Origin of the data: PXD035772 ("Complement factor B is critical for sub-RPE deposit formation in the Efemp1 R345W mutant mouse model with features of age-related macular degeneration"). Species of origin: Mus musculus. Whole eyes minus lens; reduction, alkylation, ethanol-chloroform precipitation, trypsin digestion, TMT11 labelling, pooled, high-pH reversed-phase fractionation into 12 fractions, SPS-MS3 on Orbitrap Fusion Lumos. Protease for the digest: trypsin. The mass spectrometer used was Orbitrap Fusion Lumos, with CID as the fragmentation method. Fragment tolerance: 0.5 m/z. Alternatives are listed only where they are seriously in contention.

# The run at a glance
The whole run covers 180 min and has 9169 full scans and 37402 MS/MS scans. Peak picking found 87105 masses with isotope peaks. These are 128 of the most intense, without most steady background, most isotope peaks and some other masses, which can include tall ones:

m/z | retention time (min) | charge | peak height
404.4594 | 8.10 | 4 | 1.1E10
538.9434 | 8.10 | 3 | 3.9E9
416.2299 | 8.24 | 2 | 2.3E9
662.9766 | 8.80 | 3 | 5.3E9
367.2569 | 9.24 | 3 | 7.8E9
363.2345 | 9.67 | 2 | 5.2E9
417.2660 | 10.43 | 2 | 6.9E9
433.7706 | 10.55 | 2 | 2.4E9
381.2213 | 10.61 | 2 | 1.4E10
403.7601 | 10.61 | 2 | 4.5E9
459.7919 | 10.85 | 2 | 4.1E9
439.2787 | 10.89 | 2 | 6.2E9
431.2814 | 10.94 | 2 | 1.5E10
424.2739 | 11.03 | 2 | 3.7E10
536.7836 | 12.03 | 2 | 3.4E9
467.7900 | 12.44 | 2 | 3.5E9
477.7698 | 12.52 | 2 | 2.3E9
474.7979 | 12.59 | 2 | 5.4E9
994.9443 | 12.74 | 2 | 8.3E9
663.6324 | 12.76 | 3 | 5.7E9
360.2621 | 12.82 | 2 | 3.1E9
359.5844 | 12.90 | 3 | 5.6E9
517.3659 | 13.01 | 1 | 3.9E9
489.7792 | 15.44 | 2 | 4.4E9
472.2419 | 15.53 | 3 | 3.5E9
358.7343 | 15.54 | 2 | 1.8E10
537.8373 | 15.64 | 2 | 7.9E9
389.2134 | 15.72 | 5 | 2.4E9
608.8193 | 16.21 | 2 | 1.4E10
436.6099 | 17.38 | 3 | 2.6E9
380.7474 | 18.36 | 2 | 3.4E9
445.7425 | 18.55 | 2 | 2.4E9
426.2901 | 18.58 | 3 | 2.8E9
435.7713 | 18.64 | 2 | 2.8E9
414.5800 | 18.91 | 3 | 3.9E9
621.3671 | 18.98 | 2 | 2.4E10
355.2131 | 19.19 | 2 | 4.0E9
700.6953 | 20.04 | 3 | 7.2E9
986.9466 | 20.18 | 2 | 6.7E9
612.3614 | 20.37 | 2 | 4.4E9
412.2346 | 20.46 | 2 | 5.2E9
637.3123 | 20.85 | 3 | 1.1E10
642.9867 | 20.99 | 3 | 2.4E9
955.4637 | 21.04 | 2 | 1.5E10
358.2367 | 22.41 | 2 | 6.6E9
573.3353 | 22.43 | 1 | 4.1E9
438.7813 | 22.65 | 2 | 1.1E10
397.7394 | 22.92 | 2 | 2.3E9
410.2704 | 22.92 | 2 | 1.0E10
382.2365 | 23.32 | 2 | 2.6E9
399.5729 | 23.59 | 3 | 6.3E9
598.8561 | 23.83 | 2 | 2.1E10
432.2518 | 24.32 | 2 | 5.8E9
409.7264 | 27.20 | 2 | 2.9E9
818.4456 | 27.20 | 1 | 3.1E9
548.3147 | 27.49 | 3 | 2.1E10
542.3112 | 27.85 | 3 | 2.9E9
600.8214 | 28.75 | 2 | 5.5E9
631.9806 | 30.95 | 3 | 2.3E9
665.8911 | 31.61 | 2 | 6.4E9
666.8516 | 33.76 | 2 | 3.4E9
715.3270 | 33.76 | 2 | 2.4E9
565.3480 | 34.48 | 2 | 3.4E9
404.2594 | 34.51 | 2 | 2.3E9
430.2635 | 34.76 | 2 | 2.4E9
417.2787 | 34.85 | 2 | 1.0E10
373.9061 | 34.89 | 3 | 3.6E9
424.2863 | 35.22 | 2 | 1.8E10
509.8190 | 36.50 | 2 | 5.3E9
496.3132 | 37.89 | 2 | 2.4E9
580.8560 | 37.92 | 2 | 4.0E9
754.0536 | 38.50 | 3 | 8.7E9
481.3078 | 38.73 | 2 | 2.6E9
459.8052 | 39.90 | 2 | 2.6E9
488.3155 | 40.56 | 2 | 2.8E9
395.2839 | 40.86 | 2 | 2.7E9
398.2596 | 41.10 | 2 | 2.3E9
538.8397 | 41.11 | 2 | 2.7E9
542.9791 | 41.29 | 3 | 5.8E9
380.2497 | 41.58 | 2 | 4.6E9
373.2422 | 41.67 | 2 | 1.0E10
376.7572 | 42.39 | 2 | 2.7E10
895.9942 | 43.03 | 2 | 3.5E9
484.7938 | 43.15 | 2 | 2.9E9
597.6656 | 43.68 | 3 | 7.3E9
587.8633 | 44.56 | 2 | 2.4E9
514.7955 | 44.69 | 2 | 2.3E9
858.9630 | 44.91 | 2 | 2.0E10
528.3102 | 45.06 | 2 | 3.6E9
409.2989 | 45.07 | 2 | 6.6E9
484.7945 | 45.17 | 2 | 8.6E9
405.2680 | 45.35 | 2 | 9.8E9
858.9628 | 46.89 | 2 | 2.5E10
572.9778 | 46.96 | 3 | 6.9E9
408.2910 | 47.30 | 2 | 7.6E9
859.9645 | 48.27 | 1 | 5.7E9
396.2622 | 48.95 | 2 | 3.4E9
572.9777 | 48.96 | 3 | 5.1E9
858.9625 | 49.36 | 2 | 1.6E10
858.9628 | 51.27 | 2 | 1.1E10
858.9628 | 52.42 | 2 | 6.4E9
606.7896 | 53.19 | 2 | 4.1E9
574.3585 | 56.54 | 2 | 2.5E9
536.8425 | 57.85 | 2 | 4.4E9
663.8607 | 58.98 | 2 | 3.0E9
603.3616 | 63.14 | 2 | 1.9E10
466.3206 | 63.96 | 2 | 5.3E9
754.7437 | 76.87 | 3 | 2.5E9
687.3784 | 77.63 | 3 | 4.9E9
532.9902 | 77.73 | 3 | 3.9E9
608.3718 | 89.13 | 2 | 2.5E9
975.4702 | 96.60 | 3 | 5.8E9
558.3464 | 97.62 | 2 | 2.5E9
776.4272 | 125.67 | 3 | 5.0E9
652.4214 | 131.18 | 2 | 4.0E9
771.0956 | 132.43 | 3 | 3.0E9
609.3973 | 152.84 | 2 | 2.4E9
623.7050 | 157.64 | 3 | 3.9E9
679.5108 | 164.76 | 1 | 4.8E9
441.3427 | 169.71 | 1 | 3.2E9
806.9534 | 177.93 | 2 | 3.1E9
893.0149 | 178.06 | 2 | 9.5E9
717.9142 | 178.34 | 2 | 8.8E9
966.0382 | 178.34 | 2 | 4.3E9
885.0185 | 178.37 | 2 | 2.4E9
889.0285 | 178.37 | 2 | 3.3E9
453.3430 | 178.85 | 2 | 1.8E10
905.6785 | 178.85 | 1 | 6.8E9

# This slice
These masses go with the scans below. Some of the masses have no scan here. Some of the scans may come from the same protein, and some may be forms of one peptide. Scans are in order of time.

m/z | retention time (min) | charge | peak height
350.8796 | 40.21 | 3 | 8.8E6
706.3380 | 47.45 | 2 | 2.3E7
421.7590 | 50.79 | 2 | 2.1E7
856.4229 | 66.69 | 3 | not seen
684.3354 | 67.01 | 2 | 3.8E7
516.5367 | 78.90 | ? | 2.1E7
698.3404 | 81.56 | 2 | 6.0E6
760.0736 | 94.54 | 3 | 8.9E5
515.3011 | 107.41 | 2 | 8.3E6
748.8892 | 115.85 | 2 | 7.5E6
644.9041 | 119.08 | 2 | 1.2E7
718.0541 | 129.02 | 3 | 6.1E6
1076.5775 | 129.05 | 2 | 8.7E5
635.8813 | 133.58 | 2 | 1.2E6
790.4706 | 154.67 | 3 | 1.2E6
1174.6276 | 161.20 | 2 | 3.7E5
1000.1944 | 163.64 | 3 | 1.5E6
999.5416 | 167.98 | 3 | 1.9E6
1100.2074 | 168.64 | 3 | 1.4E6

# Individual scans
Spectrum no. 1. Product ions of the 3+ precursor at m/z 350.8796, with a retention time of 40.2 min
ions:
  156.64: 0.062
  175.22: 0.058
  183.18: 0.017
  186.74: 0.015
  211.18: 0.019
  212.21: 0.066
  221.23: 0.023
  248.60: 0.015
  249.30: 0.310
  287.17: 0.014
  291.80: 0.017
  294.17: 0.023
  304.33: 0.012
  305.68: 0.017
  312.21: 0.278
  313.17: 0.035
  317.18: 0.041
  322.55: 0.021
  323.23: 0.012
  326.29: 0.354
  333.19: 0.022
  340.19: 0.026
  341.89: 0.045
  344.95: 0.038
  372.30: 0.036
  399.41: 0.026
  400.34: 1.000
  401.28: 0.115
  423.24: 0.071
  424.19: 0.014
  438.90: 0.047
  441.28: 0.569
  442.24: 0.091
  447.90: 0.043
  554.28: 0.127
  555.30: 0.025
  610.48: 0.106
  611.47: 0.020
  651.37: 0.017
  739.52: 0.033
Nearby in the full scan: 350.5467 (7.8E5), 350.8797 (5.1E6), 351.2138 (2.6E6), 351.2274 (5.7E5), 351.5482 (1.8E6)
Candidate sequences:
#1 (tmt)-GIPLEHR | near certain
Source protein: Growth hormone-regulated TBC protein 1 (Grtp1, Q9D3N8)
Peak assignments:
175.22,y1 +R
312.21,y2 +H
156.64,y2^2+
441.28,y3 +E
221.23,y3^2+
554.28,y4 +L
651.37,y5 +P
326.29,y5^2+
400.34,b2 +(tmt)-GI
249.30,b3^2+ +P
610.48,b4 +L
739.52,b5 +E
438.90,b6^2+ +H
294.17,y2-H2O
423.24,y3-H2O
372.30,a2
401.28,b2 iso1
424.19,y3-H2O iso1
442.24,y3 iso1
555.30,y4 iso1
611.47,b4 iso1

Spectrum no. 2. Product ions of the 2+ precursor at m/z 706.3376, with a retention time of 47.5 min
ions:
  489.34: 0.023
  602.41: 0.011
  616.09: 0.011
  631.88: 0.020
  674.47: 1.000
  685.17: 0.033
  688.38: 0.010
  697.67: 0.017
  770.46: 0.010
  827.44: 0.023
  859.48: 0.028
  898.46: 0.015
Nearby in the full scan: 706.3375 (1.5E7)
Candidate sequences:
#1 (tmt)-MQLQEAC(cam)M(ox)R | very likely
Source protein: Tripartite motif-containing protein 72 (Trim72, Q1XH17)
Peak assignments:
489.34,b2 +(tmt)-MQ
859.48,b5 +LQE

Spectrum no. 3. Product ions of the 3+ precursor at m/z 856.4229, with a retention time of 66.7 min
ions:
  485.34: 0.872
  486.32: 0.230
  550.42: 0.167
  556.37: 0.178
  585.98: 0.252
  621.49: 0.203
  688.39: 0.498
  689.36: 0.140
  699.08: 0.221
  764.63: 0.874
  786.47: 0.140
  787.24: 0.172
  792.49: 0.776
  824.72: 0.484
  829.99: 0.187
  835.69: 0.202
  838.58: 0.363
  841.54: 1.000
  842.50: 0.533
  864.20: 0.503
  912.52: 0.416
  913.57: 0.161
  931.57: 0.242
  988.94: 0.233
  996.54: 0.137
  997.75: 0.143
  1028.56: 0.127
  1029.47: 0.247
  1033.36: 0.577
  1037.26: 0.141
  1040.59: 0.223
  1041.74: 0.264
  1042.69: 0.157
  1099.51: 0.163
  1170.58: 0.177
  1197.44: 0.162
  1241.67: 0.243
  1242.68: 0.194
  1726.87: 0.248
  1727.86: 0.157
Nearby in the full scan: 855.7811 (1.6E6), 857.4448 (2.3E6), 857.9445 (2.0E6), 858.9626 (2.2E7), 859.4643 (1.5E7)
Candidate sequences:
#1 (tmt)-EEEAPGGEAAASQAQAPTSAPGGVR | very likely
Source protein: DNA polymerase epsilon subunit 4 (Pole4, Q9CQ36)
Peak assignments:
485.34,y5
556.37,y6 +A
841.54,y9 +PTS
912.52,y10 +A
1040.59,y11 +Q
688.39,b4
1028.56,b8
1099.51,b9 +A
550.42,b9^2+
1170.58,b10 +A
585.98,b10^2+
1241.67,b11 +A
621.49,b11^2+
764.63,b14^2+ +SQA
1726.87,b16 +QA
864.20,b16^2+
1197.44,b24^2+
931.57,y21-H2O^2+
997.75,b19-H2O^2+
1033.36,b20-H2O^2+
486.32,y5 iso1
689.36,b4 iso1
913.57,y10 iso1
1242.68,b11 iso1
1727.86,b16 iso1

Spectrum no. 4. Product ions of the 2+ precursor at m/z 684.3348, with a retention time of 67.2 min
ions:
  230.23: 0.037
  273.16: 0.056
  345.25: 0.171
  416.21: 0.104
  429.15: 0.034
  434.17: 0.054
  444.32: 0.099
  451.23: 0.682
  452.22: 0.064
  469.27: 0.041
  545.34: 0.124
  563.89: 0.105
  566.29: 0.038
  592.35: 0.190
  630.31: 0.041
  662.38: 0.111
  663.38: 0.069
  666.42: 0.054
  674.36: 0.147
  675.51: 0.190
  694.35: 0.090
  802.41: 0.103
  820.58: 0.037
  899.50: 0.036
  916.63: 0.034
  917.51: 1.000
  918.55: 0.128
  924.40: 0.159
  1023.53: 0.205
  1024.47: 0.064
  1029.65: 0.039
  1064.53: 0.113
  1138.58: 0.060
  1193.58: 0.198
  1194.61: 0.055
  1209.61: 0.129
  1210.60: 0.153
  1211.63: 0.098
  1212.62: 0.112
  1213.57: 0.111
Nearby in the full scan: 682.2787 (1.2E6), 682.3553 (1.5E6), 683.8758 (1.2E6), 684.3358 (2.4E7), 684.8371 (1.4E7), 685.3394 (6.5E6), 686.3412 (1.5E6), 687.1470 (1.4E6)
Candidate sequences:
#1 (tmt)-DVTEQDFER | near certain
Source protein: Collagen alpha-6(VI) chain (Col6a6, Q8C6K9)
Peak assignments:
451.23,y3 +FER
566.29,y4 +D
694.35,y5 +Q
924.40,y7 +TE
1023.53,y8 +V
345.25,b1 +(tmt)-D
444.32,b2 +V
545.34,b3 +T
674.36,b4 +E
802.41,b5 +Q
917.51,b6 +D
1064.53,b7 +F
1193.58,b8 +E
434.17,y3-NH3
899.50,b6-H2O
416.21,a2
675.51,parent-H2O^2+
452.22,y3 iso1
918.55,b6 iso1
1024.47,y8 iso1
1194.61,b8 iso1

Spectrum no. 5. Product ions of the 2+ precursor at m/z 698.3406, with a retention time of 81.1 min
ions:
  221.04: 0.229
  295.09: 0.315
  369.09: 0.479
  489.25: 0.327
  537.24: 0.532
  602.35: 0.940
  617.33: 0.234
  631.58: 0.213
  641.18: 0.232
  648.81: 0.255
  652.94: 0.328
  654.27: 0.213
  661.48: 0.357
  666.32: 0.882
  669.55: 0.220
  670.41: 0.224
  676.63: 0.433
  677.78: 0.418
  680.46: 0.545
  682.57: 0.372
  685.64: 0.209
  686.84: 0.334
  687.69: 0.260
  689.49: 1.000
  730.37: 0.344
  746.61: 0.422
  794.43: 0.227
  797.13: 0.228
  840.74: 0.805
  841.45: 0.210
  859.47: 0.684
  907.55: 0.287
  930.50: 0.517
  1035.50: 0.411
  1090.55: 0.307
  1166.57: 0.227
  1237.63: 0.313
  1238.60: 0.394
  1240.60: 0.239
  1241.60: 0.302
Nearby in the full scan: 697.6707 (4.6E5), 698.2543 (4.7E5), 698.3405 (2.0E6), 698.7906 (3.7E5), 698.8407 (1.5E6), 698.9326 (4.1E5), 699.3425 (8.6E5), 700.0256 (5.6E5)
Candidate sequences:
#1 (tmt)-MQLQEAC(cam)MR | near certain
Source protein: Tripartite motif-containing protein 72 (Trim72, Q1XH17)
Peak assignments:
537.24,y4
666.32,y5 +E
794.43,y6 +Q
907.55,y7 +L
1035.50,y8 +Q
489.25,b2 +(tmt)-MQ
602.35,b3 +L
730.37,b4 +Q
859.47,b5 +E
930.50,b6 +A
1090.55,b7 +C(cam)
841.45,b5-H2O
689.49,parent-H2O^2+

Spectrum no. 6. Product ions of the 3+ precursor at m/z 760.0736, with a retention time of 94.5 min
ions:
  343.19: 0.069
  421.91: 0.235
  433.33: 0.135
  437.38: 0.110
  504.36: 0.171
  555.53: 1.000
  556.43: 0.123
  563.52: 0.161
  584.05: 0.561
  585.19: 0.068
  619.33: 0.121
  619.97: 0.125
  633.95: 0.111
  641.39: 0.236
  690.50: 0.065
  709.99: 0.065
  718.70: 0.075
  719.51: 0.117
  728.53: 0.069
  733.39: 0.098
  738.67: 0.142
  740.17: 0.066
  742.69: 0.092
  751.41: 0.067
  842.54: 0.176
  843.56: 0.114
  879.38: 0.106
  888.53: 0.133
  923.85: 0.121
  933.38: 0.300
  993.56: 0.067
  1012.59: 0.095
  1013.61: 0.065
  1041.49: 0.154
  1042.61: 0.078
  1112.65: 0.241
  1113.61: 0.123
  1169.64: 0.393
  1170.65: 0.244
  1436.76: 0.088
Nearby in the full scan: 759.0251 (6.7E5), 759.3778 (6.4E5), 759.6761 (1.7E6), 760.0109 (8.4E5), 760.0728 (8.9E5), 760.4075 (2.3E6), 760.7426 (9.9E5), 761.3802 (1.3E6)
Candidate sequences:
#1 (tmt)-TGP(ox)P(ox)GP(ox)SGIAGPP(ox)GPP(ox)GAAGK(tmt) | long shot
Source protein: Collagen alpha-2(I) chain (Col1a2, Q01149), if the peptide is right
Peak assignments:
433.33,y2 +GK(tmt)
504.36,y3 +A
842.54,y7
421.91,y7^2+
1012.59,y9 +P(ox)G
555.53,y10^2+ +P
584.05,y11^2+ +G
619.33,y12^2+ +A
1041.49,b9
1112.65,b10 +A
1169.64,b11 +G
633.95,b12^2+ +P
690.50,b13^2+ +P(ox)
1436.76,b14 +G
718.70,b14^2+
923.85,b19^2+
728.53,y6-NH3
709.99,b14-H2O^2+
843.56,y7 iso1
1042.61,b9 iso1
1113.61,b10 iso1
1170.65,b11 iso1

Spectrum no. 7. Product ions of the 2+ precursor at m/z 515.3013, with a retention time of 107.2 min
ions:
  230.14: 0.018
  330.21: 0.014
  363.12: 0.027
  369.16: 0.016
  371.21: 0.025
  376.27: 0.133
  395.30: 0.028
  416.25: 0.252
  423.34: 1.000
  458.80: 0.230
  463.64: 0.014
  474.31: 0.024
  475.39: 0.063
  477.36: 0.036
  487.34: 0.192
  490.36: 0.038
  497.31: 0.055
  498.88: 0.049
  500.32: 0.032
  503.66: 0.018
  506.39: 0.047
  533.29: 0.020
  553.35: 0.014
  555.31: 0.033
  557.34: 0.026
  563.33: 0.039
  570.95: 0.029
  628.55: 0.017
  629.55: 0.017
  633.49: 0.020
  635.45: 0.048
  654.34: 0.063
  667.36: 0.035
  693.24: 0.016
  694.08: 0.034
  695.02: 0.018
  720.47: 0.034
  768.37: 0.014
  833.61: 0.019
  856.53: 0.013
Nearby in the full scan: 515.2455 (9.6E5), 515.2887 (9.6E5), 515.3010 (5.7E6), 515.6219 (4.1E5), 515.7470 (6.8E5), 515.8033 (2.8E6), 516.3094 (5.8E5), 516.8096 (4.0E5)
Candidate sequences:
#1 (ac)-AAPLC(cam)VK(tmt) | near certain
Source protein: Ubiquitin-related modifier 1 (Urm1, Q9D2P4)
Peak assignments:
376.27,y1 +K(tmt)
475.39,y2 +V
635.45,y3 +C(cam)
423.34,y5^2+ +PL
458.80,y6^2+ +A
395.30,b4
555.31,b5 +C(cam)
654.34,b6 +V
506.39,parent-H2O^2+

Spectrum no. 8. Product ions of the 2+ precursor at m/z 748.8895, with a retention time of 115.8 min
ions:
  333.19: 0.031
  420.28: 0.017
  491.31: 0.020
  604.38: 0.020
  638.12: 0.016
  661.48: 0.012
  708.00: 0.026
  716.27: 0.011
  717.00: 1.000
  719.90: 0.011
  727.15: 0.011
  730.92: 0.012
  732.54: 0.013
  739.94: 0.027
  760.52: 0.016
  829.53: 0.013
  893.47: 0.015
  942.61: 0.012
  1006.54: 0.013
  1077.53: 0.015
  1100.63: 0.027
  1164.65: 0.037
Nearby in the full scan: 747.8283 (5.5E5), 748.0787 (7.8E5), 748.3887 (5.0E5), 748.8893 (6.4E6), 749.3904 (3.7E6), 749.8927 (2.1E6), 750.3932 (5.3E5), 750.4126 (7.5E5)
Candidate sequences:
#1 (tmt)-W(kyn)ALGVM(ox)AADASR | toss-up
Source protein: Tripartite motif-containing protein 72 (Trim72, Q1XH17), if the peptide is right
Peak assignments:
333.19,y3 +ASR
420.28,b1 +(tmt)-W(kyn)
491.31,b2 +A
604.38,b3 +L
760.52,b5 +GV
1164.65,b9
739.94,parent-H2O^2+

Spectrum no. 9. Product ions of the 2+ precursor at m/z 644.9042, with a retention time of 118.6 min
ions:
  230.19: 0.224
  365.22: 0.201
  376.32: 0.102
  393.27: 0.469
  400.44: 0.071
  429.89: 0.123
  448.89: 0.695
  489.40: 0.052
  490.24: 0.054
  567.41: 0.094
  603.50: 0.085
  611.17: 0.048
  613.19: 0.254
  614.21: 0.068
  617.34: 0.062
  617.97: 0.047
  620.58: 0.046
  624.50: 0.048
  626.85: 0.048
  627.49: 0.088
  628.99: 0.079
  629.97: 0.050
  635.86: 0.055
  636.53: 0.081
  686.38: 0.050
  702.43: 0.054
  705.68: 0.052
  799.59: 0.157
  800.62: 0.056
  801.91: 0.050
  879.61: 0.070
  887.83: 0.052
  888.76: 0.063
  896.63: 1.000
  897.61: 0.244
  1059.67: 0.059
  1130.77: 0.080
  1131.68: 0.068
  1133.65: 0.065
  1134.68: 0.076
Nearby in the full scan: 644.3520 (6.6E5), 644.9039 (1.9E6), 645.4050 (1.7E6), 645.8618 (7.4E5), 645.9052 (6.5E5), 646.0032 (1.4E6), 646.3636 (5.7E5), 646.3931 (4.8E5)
Candidate sequences:
#1 (tmt)-YPPVNLK(tmt) | near certain
Source protein: Collagen alpha-6(VI) chain (Col6a6, Q8C6K9)
Peak assignments:
376.32,y1 +K(tmt)
489.40,y2 +L
603.50,y3 +N
702.43,y4 +V
799.59,y5 +P
400.44,y5^2+
896.63,y6 +P
448.89,y6^2+
393.27,b1 +(tmt)-Y
490.24,b2 +P
686.38,b4 +PV
879.61,y6-NH3
365.22,a1
635.86,parent-H2O^2+
897.61,y6 iso1

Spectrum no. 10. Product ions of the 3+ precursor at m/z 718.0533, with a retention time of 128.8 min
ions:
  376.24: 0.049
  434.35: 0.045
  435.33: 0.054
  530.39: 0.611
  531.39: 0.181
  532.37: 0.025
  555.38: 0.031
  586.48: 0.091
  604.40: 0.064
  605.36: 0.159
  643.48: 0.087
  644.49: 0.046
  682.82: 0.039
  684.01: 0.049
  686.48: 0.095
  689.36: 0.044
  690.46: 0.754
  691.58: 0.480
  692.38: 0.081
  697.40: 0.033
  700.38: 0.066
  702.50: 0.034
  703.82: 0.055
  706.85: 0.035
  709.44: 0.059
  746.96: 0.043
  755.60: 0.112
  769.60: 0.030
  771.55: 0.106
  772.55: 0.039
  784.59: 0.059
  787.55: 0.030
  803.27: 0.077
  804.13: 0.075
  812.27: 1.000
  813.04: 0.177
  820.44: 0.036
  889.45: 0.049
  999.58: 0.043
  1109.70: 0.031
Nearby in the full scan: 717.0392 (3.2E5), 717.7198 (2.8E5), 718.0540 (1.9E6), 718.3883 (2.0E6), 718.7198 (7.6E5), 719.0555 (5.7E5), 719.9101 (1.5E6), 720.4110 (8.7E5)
Candidate sequences:
#1 (tmt)-M(ox)LSSGVC(cam)TSNVQLPGK(tmt) | very likely
Source protein: Retinol dehydrogenase 11 (Rdh11, Q9QYF1)
Peak assignments:
376.24,y1 +K(tmt)
530.39,y3 +PG
643.48,y4 +L
771.55,y5 +Q
820.44,b6
755.60,b12^2+
812.27,b13^2+ +L
531.39,y3 iso1
644.49,y4 iso1
772.55,y5 iso1

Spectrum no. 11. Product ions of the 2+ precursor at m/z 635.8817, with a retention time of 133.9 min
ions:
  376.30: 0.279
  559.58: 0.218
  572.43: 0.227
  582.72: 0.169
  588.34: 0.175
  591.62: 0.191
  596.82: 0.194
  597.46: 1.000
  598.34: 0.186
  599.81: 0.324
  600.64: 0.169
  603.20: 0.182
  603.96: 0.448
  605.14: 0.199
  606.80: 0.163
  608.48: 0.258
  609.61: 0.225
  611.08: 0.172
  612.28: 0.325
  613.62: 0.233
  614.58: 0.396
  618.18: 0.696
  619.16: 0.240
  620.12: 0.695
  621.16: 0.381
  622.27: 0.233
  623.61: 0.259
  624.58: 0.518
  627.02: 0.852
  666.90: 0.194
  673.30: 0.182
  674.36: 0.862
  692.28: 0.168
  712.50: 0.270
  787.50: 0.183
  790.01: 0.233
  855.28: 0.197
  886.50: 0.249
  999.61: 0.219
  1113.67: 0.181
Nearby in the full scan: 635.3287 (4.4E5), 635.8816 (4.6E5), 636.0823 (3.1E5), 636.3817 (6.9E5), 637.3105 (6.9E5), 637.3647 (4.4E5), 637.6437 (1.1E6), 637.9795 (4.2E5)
Candidate sequences:
#1 (tmt)-TVEDIVLPR | near certain
Source protein: F-box DNA helicase 1 (Fbh1, Q8K2I9)
Peak assignments:
597.46,y5
712.50,y6 +D
674.36,b4
787.50,b5 +I
886.50,b6 +V
999.61,b7 +L
627.02,parent-H2O^2+
598.34,y5 iso1

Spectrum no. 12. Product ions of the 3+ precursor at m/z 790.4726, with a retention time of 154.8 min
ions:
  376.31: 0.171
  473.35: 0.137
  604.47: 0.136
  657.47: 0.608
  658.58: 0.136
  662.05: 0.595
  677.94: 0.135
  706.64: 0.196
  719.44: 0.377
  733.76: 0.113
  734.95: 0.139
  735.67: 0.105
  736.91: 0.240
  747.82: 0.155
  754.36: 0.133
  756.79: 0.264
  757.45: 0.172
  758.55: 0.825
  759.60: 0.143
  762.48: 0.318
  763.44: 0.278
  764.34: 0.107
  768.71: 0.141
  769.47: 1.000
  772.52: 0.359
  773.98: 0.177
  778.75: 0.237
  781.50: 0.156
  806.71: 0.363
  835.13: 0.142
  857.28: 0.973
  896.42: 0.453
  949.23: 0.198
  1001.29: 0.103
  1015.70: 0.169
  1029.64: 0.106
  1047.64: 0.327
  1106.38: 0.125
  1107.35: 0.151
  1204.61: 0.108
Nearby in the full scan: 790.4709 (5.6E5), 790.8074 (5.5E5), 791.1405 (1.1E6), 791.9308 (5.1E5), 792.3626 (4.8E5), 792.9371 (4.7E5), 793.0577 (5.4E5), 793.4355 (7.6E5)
Candidate sequences:
#1 (tmt)-RSPAAFTSPPIGTVTPALK(tmt) | very likely
Source protein: Polymerase delta-interacting protein 3 (Poldip3, Q8BG81)
Peak assignments:
376.31,y1 +K(tmt)
657.47,y4 +PAL
758.55,y5 +T
1015.70,y8 +GTV
662.05,y11^2+ +PPI
949.23,y17^2+
473.35,b2 +(tmt)-RS
1047.64,b8
677.94,b11^2+ +PPI
706.64,b12^2+ +G
806.71,b14^2+ +TV
857.28,b15^2+ +T
604.47,y10-H2O^2+
1029.64,b8-H2O
658.58,y4 iso1
759.60,y5 iso1

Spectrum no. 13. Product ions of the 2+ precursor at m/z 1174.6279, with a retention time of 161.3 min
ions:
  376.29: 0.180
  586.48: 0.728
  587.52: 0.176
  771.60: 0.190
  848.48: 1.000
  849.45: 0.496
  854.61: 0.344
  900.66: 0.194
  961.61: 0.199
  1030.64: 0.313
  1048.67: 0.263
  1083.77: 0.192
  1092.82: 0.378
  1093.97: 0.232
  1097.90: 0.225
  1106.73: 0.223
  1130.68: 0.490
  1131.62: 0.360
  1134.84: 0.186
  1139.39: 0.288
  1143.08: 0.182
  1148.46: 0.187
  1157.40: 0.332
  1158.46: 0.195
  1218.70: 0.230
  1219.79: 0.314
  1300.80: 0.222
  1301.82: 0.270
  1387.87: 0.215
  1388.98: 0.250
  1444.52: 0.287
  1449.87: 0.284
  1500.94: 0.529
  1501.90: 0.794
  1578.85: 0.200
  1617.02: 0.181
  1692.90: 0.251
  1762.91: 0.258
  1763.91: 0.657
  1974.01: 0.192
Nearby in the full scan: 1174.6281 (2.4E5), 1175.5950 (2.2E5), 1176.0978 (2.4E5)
Candidate sequences:
#1 (tmt)-FNNGADLSGITEENAPLK(tmt) | very likely
Source protein: Alpha-1-antitrypsin 1-1 (Serpina1a, P07758) (or a close relative)
Peak assignments:
376.29,y1 +K(tmt)
586.48,y3 +PL
771.60,y5 +NA
900.66,y6 +E
1130.68,y8 +TE
1300.80,y10 +GI
1387.87,y11 +S
1500.94,y12 +L
848.48,b6
961.61,b7 +L
1048.67,b8 +S
1218.70,b10 +GI
1762.91,b15
1030.64,b8-H2O
1301.82,b11-H2O
587.52,y3 iso1
849.45,b6 iso1
1131.62,y8 iso1

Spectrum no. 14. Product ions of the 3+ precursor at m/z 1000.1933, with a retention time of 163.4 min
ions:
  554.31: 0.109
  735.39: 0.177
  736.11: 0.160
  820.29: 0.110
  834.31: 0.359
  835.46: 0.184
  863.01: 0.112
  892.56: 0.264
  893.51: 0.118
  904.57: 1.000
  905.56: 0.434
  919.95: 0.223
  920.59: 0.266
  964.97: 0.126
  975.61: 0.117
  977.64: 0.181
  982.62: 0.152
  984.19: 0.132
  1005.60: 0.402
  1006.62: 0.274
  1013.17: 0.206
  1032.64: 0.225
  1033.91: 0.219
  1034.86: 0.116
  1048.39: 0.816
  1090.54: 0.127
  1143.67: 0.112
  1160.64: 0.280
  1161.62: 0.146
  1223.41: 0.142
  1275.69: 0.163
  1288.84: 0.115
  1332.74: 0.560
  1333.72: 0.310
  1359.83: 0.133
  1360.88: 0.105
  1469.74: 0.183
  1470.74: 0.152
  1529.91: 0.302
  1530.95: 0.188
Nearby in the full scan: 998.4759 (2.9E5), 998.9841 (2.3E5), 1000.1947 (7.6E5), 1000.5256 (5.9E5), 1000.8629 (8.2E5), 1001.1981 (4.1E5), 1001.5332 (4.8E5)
Candidate sequences:
#1 (tmt)-GYSGLQGLP(ox)GLAGLHGDQGAPGPVGPAGPR | long shot
Source protein: Collagen alpha-2(I) chain (Col1a2, Q01149), if the peptide is right
Peak assignments:
554.31,y6
904.57,y10
975.61,y11 +A
1032.64,y12 +G
1160.64,y13 +Q
1275.69,y14 +D
1332.74,y15 +G
1469.74,y16 +H
735.39,y16^2+
820.29,y18^2+ +GL
892.56,b7
1005.60,b8 +L
1288.84,b11 +P(ox)GL
1359.83,b12 +A
1529.91,b14 +GL
834.31,b15^2+ +H
919.95,b17^2+ +GD
984.19,b18^2+ +Q
1048.39,b20^2+ +GA
1223.41,b24^2+
1143.67,y13-NH3
977.64,a8
893.51,b7 iso1
905.56,y10 iso1
1006.62,b8 iso1
1161.62,y13 iso1
1333.72,y15 iso1
1360.88,b12 iso1
1470.74,y16 iso1
1530.95,b14 iso1

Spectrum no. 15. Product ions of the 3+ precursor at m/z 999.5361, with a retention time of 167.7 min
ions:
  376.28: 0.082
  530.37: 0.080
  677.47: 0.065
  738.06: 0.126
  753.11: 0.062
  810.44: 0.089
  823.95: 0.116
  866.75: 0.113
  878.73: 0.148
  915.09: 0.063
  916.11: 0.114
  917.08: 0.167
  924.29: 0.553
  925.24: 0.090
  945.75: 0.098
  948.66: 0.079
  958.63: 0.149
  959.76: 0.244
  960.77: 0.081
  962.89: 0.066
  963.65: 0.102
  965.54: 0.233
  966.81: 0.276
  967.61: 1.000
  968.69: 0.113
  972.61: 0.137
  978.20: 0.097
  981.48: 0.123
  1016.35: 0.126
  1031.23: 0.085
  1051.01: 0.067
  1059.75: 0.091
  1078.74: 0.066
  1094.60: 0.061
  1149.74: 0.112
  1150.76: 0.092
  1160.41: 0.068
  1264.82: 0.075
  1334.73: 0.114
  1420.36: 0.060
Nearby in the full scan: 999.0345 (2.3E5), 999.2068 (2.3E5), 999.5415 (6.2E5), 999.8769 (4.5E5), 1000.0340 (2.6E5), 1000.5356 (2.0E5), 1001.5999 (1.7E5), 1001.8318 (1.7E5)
Candidate sequences:
#1 (tmt)-VLFRPSDATNSSN(deam)LDALSSNTSLK(tmt) | toss-up
#2 (tmt)-VLFRPSDATN(deam)SSNLDALSSNTSLK(tmt) | toss-up
Source protein: ER membrane protein complex subunit 5 (Mmgt1, Q8K273), if the peptide is right
Peak assignments under the best match:
376.28,y1 +K(tmt)
677.47,y4 +TSL
878.73,y6 +SN
965.54,y7 +S
1078.74,y8 +L
1149.74,y9 +A
1264.82,y10 +D
1334.73,y23^2+
753.11,b12^2+
810.44,b13^2+ +N(deam)
924.29,b15^2+ +LD
948.66,y7-NH3
738.06,y12-H2O^2+
1051.01,b18-H2O^2+
1094.60,b19-H2O^2+
1150.76,y9 iso1

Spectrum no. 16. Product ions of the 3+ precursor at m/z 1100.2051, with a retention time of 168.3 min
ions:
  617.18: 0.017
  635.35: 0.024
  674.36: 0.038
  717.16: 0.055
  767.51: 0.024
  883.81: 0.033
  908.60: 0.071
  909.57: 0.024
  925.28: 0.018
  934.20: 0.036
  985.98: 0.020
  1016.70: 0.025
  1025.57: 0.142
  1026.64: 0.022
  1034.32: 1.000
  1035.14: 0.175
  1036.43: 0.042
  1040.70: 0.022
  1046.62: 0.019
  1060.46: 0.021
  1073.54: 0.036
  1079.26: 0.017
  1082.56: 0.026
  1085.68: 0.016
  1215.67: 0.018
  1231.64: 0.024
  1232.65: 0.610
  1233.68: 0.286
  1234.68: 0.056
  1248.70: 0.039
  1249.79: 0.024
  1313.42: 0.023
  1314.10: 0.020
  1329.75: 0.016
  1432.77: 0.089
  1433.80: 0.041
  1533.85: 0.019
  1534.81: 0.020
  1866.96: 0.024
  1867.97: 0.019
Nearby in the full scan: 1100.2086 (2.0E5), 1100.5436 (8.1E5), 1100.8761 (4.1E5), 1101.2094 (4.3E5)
Candidate sequences:
#1 (tmt)-ESLDPSNLM(ox)PPPNQTPSPDQPFTLSTSR | very likely
Source protein: Holocytochrome c-type synthase (Hccs, P53702)
Peak assignments:
908.60,y8
1248.70,y11 +PDQ
1432.77,y13 +PS
1533.85,y14 +T
767.51,y14^2+
1034.32,y19^2+
1313.42,y24^2+
674.36,b4
1085.68,b8
1232.65,b9 +M(ox)
1329.75,b10 +P
1866.96,b15
934.20,b15^2+
1231.64,y11-NH3
909.57,y8 iso1
1233.68,b9 iso1
1249.79,y11 iso1
1433.80,y13 iso1
1534.81,y14 iso1
1867.97,b15 iso1

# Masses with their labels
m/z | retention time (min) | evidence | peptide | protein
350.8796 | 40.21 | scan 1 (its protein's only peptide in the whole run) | (tmt)-GIPLEHR | Grtp1 (rests on one peptide)
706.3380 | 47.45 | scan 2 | (tmt)-MQLQEAC(cam)M(ox)R | Trim72
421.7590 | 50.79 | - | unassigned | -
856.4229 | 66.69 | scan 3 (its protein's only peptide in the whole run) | (tmt)-EEEAPGGEAAASQAQAPTSAPGGVR | Pole4 (rests on one peptide)
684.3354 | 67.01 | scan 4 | (tmt)-DVTEQDFER | Col6a6
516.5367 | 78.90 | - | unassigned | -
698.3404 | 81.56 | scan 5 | (tmt)-MQLQEAC(cam)MR | Trim72
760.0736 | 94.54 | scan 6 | (tmt)-TGP(ox)P(ox)GP(ox)SGIAGPP(ox)GPP(ox)GAAGK(tmt) (only a guess) | Col1a2, if the peptide is right
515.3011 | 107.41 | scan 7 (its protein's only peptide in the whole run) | (ac)-AAPLC(cam)VK(tmt) | Urm1 (rests on one peptide)
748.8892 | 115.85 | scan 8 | (tmt)-W(kyn)ALGVM(ox)AADASR (only a guess) | Trim72, if the peptide is right
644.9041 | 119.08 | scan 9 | (tmt)-YPPVNLK(tmt) | Col6a6
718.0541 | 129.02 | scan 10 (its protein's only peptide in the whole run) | (tmt)-M(ox)LSSGVC(cam)TSNVQLPGK(tmt) | Rdh11 (rests on one peptide)
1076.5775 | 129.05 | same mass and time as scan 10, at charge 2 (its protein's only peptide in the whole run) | (tmt)-M(ox)LSSGVC(cam)TSNVQLPGK(tmt) | Rdh11 (rests on one peptide)
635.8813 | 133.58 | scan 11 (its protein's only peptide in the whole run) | (tmt)-TVEDIVLPR | Fbh1 (rests on one peptide)
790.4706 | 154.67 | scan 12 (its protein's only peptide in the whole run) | (tmt)-RSPAAFTSPPIGTVTPALK(tmt) | Poldip3 (rests on one peptide)
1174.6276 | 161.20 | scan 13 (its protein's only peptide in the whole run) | (tmt)-FNNGADLSGITEENAPLK(tmt) | Serpina1a (or a close relative) (rests on one peptide)
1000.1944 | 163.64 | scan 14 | (tmt)-GYSGLQGLP(ox)GLAGLHGDQGAPGPVGPAGPR (only a guess) | Col1a2, if the peptide is right
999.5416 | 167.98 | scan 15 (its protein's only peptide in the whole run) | (tmt)-VLFRPSDATNSSN(deam)LDALSSNTSLK(tmt) (only a guess) | Mmgt1, if the peptide is right (rests on one peptide)
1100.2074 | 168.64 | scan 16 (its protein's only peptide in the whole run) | (tmt)-ESLDPSNLM(ox)PPPNQTPSPDQPFTLSTSR | Hccs (rests on one peptide)

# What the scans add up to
- Scans 4 and 9: 2 peptides of Collagen alpha-6(VI) chain (Col6a6, Q8C6K9). These scans cover residues 1766-1774 and 2172-2178 of its 2265 residues.